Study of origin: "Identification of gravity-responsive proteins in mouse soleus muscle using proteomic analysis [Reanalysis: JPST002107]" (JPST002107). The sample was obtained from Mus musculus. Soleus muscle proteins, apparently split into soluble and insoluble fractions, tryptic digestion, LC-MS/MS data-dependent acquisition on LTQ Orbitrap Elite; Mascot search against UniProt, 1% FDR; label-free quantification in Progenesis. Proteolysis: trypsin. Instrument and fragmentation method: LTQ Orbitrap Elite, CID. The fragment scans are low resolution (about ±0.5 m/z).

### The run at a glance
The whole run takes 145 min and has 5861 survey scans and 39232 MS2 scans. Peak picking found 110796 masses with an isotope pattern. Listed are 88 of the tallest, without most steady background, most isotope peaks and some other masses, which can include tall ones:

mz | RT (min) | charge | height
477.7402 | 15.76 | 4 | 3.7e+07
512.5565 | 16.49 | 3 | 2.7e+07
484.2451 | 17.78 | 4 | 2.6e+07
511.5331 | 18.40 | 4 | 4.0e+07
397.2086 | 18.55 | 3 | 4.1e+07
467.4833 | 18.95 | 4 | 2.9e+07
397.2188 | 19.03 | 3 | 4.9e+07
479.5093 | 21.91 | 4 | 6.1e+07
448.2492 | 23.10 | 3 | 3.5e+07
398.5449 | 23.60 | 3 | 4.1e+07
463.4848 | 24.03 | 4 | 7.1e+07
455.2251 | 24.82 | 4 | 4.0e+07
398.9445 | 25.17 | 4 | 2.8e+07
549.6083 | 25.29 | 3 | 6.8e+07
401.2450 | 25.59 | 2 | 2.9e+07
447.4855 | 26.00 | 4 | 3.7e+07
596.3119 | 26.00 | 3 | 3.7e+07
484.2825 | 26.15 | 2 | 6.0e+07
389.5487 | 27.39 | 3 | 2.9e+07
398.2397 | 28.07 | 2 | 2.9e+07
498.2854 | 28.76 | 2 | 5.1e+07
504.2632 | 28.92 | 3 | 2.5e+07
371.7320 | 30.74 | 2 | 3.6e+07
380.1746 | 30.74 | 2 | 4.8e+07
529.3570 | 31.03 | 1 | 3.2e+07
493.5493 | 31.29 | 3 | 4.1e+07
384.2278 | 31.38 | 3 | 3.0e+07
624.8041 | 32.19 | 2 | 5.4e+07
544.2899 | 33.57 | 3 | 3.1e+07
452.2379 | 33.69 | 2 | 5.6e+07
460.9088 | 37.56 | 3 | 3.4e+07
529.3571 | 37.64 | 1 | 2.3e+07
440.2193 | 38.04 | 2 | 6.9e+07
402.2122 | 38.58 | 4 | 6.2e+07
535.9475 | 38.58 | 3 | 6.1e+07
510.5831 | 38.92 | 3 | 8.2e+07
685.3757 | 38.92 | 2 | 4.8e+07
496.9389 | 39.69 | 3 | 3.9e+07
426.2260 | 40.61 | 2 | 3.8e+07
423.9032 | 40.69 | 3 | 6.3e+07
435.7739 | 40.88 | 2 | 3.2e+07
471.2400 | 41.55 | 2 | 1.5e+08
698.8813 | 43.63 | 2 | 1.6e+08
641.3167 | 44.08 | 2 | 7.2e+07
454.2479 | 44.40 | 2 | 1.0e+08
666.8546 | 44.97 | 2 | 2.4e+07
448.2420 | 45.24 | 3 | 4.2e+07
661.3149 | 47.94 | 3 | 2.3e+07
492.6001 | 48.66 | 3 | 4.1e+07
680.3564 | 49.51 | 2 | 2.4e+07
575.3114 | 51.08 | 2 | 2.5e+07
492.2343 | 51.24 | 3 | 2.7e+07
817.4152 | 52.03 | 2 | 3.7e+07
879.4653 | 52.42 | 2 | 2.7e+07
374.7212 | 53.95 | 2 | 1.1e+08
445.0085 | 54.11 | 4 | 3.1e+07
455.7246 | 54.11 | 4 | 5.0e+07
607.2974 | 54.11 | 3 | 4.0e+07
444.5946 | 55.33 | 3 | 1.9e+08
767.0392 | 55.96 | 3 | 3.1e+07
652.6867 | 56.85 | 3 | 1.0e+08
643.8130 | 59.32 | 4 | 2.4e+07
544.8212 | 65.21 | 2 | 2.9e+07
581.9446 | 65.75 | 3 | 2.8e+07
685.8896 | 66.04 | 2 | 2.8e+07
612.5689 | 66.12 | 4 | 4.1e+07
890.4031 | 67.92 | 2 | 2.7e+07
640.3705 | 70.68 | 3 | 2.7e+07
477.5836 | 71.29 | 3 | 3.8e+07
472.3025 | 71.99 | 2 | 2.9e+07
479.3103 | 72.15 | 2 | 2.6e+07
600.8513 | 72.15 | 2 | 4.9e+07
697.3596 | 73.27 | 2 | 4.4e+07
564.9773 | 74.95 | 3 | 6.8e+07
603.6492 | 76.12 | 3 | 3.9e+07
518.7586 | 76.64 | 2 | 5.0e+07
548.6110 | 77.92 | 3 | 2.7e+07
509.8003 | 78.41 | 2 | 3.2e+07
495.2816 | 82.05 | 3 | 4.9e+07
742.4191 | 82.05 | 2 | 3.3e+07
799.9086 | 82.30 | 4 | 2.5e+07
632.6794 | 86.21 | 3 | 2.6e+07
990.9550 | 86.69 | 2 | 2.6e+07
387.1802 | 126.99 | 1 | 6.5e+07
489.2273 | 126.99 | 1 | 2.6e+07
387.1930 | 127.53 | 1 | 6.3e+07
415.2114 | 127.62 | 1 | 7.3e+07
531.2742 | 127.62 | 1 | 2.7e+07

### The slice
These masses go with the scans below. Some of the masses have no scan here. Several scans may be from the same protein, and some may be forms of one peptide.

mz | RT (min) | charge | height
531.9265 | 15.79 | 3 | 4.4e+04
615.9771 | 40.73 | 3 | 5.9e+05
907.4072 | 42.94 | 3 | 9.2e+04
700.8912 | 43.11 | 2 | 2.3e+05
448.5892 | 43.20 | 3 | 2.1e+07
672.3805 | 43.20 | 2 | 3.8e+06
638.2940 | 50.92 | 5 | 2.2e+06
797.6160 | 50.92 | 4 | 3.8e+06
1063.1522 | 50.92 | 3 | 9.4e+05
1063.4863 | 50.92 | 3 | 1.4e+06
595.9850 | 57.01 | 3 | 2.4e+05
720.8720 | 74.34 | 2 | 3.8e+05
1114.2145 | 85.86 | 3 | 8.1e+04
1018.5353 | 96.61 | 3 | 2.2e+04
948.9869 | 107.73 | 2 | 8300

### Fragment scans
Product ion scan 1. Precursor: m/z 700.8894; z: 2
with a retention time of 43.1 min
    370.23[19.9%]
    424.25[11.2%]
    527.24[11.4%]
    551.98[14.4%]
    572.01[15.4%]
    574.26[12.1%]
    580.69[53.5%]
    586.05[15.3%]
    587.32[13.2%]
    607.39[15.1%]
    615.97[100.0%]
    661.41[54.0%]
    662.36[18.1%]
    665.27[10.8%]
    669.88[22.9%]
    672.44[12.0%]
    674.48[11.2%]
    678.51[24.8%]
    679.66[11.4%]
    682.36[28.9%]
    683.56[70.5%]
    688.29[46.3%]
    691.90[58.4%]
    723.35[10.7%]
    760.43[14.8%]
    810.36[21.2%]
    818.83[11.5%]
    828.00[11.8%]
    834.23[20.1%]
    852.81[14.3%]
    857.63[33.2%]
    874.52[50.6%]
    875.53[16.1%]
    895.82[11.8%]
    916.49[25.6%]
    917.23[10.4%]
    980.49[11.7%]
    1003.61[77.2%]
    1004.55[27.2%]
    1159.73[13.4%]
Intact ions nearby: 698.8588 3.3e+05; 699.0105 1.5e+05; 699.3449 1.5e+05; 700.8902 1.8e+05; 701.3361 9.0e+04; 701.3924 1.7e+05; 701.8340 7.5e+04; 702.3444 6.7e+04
Putative peptide: GLAGVENVSELK[+57.0215]K, 50%; GLAGVENVSE[+57.0215]LKK, 20%
Protein: Glycogen phosphorylase, muscle form (Pygm, Q9WUB3), if the peptide is right
Fragment assignments under the best match:
mz,ion
370.23,a5
527.24,b6
551.98,y9^2
574.26,y4
580.69,y10^2
615.97,y11^2
661.41,y5
662.36,y5+i
672.44,y12^2
691.90,p-H2O^2
723.35,b8-NH3
760.43,y6
810.36,b9-NH3
874.52,y7
875.53,y7+i
1003.61,y8
1004.55,y8+i
1159.73,y10

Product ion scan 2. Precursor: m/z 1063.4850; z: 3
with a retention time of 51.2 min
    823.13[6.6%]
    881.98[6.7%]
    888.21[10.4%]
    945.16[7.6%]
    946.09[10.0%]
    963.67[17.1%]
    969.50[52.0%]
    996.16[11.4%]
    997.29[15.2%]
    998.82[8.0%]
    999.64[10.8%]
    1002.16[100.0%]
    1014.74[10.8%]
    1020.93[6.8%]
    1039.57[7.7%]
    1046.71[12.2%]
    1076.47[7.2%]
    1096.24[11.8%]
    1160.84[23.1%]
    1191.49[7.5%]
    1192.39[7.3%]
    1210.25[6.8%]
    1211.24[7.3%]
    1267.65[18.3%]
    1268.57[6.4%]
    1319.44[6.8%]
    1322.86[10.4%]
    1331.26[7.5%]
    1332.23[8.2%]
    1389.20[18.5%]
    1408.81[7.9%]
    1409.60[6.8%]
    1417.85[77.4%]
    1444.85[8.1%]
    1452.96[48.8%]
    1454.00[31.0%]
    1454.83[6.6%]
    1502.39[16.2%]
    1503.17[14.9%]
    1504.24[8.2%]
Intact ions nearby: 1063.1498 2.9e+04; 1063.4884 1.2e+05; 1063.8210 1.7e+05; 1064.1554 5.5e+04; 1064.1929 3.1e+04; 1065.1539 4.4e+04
Putative peptide: AIVAGDQN[+0.9840]VEYKGTVWHKDC[+57.0215]FTC[+57.0215]SNC[+57.0215]K, 40%; AIVAGDQNVEYKGTVWHKDC[+57.0215]FTC[+57.0215]SNC[+57.0215]K selected as M+1, 25%; AIVAGDQNVEYKGTVWHKDC[+57.0215]FTC[+57.0215]SN[+0.9840]C[+57.0215]K, 10%
Protein: Four and a half LIM domains protein 1 (Fhl1, P97447), if the peptide is right
Fragment assignments under the best match:
mz,ion
888.21,y21^3
969.50,y24^3
999.64,b18^2
1002.16,y25^3
1014.74,y16^2
1076.47,y8
1096.24,y17^2
1160.84,y18^2
1191.49,y9
1210.25,y19^2
1267.65,y20^2
1319.44,y10
1389.20,y22^2
1417.85,y23^2
1452.96,y24^2

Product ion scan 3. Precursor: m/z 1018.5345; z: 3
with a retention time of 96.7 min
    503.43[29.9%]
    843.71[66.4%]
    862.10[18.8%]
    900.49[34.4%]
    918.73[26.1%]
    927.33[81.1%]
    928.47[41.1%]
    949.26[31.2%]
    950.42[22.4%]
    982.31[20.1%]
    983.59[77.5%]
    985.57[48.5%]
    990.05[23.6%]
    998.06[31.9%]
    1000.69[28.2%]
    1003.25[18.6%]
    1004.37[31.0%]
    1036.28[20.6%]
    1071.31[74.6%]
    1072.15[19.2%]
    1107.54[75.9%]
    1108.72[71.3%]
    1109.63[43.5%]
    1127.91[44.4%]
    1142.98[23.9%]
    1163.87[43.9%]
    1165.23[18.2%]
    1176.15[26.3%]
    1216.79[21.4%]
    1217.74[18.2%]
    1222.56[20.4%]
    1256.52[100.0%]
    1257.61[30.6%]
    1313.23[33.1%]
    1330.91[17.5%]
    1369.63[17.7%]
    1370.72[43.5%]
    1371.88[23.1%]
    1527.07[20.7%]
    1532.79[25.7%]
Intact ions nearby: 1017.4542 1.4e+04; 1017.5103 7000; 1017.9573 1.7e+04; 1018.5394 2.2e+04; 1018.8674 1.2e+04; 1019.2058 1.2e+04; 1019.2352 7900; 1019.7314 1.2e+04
Putative peptide: EIADLGEALATAVIPQ[+0.9840]WQKDEQRETLK, 30%; EIADLGEALATAVIPQWQ[+0.9840]KDEQRETLK, 25%; EIADLGEALATAVIPQWQKDEQ[+0.9840]RETLK, 25%
Protein: Alanine--tRNA ligase, cytoplasmic (Aars1, Q8BGQ7)
Fragment assignments under the best match:
mz,ion
843.71,y13^2
900.49,y14^2
983.59,b10
985.57,y16^2
1036.28,y17^2
1071.31,y18^2
1127.91,y19^2
1163.87,y20^2
1256.52,y22^2
1313.23,y23^2
1370.72,y24^2

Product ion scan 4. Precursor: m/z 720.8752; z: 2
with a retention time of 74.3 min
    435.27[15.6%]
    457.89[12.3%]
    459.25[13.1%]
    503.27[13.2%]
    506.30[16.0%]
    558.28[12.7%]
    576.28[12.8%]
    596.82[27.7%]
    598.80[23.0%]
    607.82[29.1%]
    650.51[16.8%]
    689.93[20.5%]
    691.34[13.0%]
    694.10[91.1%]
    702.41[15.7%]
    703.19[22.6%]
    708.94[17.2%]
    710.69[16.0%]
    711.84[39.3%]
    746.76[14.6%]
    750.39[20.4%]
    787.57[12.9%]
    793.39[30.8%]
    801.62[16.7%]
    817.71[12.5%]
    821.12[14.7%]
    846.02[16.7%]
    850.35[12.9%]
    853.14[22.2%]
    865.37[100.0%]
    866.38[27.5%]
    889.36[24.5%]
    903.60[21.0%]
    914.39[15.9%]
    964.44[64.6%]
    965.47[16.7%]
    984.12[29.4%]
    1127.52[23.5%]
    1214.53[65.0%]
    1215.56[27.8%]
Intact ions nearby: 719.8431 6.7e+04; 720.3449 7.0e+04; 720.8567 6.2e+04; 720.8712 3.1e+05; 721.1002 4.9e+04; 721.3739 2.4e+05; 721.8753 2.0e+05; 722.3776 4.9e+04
Putative peptide: LLSYVDDEAFIR, 99%
Protein: Glycogen phosphorylase, muscle form (Pygm, Q9WUB3)
Fragment assignments:
mz,ion
435.27,y3
459.25,b4-H2O
506.30,y4
558.28,b5-H2O
576.28,b5
607.82,y10^2
691.34,b6
711.84,p-H2O^2
750.39,y6
865.37,y7
866.38,y7+i
964.44,y8
965.47,y8+i
1127.52,y9
1214.53,y10
1215.56,y10+i

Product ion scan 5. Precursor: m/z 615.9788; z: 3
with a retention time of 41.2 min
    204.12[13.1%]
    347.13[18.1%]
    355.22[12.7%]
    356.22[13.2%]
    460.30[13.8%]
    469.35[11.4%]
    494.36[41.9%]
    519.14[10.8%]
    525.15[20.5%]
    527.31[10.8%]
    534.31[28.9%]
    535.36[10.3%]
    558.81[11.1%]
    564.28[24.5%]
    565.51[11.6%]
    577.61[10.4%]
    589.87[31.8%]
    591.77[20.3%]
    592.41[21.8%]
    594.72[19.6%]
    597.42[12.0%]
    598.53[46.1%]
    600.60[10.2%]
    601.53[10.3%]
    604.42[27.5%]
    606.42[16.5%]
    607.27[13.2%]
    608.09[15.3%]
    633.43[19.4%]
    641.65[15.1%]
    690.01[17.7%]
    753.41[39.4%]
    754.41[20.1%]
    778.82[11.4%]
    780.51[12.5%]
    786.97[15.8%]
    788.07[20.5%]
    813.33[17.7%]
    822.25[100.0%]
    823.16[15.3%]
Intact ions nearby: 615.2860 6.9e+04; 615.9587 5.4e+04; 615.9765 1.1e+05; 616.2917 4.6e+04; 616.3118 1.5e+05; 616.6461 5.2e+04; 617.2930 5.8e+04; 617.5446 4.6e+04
Putative peptide: C[+57.0215]LH[+57.0215]PLASETFVSKDGK, 25%; [+57.0215]-C[+57.0215]LHPLASETFVSKDGK, 10%
Protein: Four and a half LIM domains protein 1 (Fhl1, P97447), if the peptide is right
Fragment assignments under the best match:
mz,ion
204.12,y2
534.31,y5
535.36,y5+i
598.53,b10-H2O^2
633.43,y6
641.65,y12^2
690.01,y13^2
780.51,y7
786.97,y14^2
822.25,b14^2

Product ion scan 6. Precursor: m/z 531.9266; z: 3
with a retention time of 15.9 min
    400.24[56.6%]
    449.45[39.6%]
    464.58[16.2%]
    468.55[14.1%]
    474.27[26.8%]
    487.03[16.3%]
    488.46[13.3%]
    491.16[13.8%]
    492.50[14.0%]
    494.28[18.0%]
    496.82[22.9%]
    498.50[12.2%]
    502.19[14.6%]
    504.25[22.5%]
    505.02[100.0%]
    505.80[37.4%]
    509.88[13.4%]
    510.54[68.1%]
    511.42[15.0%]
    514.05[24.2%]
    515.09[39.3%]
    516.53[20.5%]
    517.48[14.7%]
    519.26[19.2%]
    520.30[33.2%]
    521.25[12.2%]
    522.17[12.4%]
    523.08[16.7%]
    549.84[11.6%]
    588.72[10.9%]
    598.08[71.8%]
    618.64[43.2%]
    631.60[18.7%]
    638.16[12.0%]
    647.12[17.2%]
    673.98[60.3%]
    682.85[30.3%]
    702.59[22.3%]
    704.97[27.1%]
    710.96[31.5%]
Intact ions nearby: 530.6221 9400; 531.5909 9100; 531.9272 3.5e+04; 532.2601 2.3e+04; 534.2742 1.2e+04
Putative peptide: TQQ[+0.9840]HYYEKDPKR, 70%; TQ[+0.9840]QHYYEKDPKR, 20%
Protein: Glycogen phosphorylase, muscle form (Pygm, Q9WUB3)
Fragment assignments under the best match:
mz,ion
400.24,y3
515.09,y4
549.84,y8^2
598.08,b9^2
618.64,y9^2
682.85,y10^2

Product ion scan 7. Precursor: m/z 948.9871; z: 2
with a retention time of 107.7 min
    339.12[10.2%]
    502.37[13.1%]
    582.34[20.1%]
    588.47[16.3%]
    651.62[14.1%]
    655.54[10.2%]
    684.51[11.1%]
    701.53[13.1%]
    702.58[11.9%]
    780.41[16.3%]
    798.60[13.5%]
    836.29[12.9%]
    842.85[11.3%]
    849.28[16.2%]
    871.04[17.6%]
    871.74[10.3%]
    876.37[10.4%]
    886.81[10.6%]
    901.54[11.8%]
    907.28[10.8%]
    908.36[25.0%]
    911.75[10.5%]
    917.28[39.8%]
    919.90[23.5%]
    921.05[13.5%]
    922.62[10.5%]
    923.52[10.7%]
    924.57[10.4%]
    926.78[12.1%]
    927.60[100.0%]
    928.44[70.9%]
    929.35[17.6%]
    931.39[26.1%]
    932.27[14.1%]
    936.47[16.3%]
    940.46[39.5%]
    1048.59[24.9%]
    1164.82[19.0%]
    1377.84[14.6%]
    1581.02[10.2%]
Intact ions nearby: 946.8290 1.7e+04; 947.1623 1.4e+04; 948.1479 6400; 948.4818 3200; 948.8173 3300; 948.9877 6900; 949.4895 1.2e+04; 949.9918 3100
Putative peptide: [+43.0058]-LLSYVDDEAFIRDVAK, 85%
Protein: Glycogen phosphorylase, muscle form (Pygm, Q9WUB3)
Fragment assignments:
mz,ion
339.12,b3-H2O
502.37,b4-H2O
582.34,y10^2
588.47,y5
684.51,y6-NH3
701.53,y6
849.28,b7
871.04,y15^2
901.54,y8-H2O
940.46,p-H2O^2
1048.59,y9
1377.84,y12
1581.02,b13

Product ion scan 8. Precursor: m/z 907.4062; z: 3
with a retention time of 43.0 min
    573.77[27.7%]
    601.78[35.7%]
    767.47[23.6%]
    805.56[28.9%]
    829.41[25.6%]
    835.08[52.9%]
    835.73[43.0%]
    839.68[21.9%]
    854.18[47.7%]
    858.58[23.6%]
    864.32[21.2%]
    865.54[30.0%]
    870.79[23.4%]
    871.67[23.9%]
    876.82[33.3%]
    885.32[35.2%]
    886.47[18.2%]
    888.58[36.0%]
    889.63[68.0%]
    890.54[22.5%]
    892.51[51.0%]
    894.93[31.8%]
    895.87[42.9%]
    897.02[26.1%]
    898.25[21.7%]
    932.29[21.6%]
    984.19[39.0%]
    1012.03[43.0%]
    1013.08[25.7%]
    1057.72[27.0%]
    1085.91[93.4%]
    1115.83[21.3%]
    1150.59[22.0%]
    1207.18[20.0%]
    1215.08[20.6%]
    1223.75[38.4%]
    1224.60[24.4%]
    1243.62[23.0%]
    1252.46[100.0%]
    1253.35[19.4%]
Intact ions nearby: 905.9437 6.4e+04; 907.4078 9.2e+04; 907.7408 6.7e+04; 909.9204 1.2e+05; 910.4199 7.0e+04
Putative peptide: C[+57.0215]FDKFC[+57.0215]ANTC[+57.0215]VDC[+57.0215]RK[+57.0215]PISADAK, 30%; C[+57.0215]FDKFC[+57.0215]ANTC[+57.0215]VDC[+57.0215]RKPISAD[+57.0215]AK, 5%
Protein: Four and a half LIM domains protein 1 (Fhl1, P97447), if the peptide is right
Fragment assignments under the best match:
mz,ion
601.78,y10^2
835.08,b20^3
839.68,y14^2 or b13^2
854.18,y21^3
932.29,y16^2
1012.03,y17^2
1085.91,y18^2
1115.83,b17^2
1207.18,y20^2
1252.46,b20^2

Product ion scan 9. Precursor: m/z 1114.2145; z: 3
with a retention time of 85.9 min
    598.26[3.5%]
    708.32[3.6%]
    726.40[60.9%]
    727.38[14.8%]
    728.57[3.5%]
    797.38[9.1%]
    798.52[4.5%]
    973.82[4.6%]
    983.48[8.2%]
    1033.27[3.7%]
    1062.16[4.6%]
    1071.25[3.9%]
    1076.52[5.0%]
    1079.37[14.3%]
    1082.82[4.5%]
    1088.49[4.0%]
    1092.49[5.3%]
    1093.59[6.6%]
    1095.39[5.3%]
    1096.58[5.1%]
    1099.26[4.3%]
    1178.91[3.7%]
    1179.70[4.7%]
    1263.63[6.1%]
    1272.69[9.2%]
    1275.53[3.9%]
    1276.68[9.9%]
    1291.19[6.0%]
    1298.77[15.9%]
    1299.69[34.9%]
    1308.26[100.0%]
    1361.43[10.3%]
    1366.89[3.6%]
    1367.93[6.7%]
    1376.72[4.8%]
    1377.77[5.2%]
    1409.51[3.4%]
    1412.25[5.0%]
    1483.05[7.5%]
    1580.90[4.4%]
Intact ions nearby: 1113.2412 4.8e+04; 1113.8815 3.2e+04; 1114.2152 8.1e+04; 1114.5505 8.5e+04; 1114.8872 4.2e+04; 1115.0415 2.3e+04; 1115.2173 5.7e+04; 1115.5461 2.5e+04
Putative peptide: M[+15.9949]IMTN[+0.9840]PIATGKDPTFDTITYEWAPPGVTQK, 25%; MIM[+15.9949]TN[+0.9840]PIATGKDPTFDTITYEWAPPGVTQK, 15%; MIM[+15.9949]TNPIATGKDPTFDTITYEWAPPGVTQK selected as M+1, 5%
Protein: LIM and cysteine-rich domains protein 1 (Lmcd1, Q8VEE1), if the peptide is right
Fragment assignments under the best match:
mz,ion
708.32,y7-H2O
726.40,y7
727.38,y7+i
797.38,y8
798.52,y8+i
983.48,y9
1179.70,b21^2
1263.63,b22-H2O^2
1272.69,b22^2
1275.53,y11
1308.26,b23^2
1376.72,y12
1377.77,y12+i

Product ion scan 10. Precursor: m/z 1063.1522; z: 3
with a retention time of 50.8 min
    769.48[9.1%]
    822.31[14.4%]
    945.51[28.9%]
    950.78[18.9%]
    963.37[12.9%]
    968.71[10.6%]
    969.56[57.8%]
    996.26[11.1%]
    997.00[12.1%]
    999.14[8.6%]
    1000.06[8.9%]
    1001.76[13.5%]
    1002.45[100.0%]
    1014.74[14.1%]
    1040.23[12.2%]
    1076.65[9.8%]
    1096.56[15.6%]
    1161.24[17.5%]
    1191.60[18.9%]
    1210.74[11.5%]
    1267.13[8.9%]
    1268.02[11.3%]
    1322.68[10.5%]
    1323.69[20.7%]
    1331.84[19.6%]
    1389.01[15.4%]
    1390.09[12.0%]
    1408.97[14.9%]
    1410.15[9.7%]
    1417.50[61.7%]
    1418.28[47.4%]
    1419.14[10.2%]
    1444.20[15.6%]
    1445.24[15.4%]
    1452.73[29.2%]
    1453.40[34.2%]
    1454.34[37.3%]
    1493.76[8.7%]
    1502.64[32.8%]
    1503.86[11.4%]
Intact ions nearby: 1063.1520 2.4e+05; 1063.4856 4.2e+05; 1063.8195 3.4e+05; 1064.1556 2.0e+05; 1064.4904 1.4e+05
Putative peptide: AIVAGDQNVEYKGTVWHKDC[+57.0215]FTC[+57.0215]SNC[+57.0215]K, 90%
Protein: Four and a half LIM domains protein 1 (Fhl1, P97447)
Fragment assignments:
mz,ion
769.48,b8 or y6
950.78,y15^2
999.14,b18^2
1014.74,y16^2 or b26^3
1191.60,y9
1267.13,y20^2
1389.01,y22^2
1417.50,y23^2
1452.73,y24^2
1502.64,y25^2

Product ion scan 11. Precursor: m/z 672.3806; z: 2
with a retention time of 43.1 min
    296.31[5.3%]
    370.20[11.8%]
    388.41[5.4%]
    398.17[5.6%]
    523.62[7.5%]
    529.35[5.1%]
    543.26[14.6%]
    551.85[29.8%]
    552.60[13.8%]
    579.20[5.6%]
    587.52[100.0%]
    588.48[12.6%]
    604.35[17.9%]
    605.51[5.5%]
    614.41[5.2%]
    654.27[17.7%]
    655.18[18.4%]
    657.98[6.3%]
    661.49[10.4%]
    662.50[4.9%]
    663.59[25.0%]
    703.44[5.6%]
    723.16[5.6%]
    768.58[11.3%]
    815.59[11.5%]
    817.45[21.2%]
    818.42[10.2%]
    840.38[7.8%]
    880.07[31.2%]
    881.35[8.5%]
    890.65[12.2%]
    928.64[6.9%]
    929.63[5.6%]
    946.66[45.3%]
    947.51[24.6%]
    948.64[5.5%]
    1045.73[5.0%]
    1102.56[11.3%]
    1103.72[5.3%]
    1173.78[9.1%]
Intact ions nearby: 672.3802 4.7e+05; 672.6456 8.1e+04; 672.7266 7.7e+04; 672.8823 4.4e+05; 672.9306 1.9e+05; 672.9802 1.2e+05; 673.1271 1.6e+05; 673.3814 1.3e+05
Putative peptide: GLAGVENVSELKK, 99%
Protein: Glycogen phosphorylase, muscle form (Pygm, Q9WUB3)
Fragment assignments:
mz,ion
370.20,a5
388.41,y3
398.17,b5
551.85,y10^2
587.52,y11^2
604.35,y5
605.51,y5+i
663.59,p-H2O^2
703.44,y6
817.45,y7
818.42,y7+i
946.66,y8
947.51,y8+i
1102.56,y10
1103.72,y10+i
1173.78,y11

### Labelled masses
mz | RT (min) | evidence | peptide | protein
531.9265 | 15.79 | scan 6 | TQQ[+0.9840]HYYEKDPKR (site uncertain) | Pygm
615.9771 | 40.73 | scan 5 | C[+57.0215]LH[+57.0215]PLASETFVSKDGK (only a guess) | Fhl1, if the peptide is right
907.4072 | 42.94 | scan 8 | C[+57.0215]FDKFC[+57.0215]ANTC[+57.0215]VDC[+57.0215]RK[+57.0215]PISADAK (only a guess) | Fhl1, if the peptide is right
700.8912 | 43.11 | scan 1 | GLAGVENVSELK[+57.0215]K (uncertain) | Pygm, if the peptide is right
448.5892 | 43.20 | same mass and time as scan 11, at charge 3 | GLAGVENVSELKK | Pygm
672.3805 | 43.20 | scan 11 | GLAGVENVSELKK | Pygm
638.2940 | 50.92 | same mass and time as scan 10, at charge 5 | AIVAGDQNVEYKGTVWHKDC[+57.0215]FTC[+57.0215]SNC[+57.0215]K | Fhl1
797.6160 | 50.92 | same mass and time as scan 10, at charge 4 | AIVAGDQNVEYKGTVWHKDC[+57.0215]FTC[+57.0215]SNC[+57.0215]K | Fhl1
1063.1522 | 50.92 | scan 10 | AIVAGDQNVEYKGTVWHKDC[+57.0215]FTC[+57.0215]SNC[+57.0215]K | Fhl1
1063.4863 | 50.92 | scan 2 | AIVAGDQN[+0.9840]VEYKGTVWHKDC[+57.0215]FTC[+57.0215]SNC[+57.0215]K (only a guess) | Fhl1, if the peptide is right
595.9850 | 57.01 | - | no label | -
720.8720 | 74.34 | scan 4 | LLSYVDDEAFIR | Pygm
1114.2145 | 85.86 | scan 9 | M[+15.9949]IMTN[+0.9840]PIATGKDPTFDTITYEWAPPGVTQK (only a guess) | Lmcd1, if the peptide is right
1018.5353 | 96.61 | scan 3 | EIADLGEALATAVIPQ[+0.9840]WQKDEQRETLK (site uncertain) | Aars1
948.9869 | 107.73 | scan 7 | [+43.0058]-LLSYVDDEAFIRDVAK | Pygm

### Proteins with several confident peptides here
- Scans 4, 6, 7 and 11: 4 peptides of Glycogen phosphorylase, muscle form (Pygm, Q9WUB3). These scans cover residues 18-30, 71-82 and 522-537 of its 842 residues. Scan 1 may belong here too.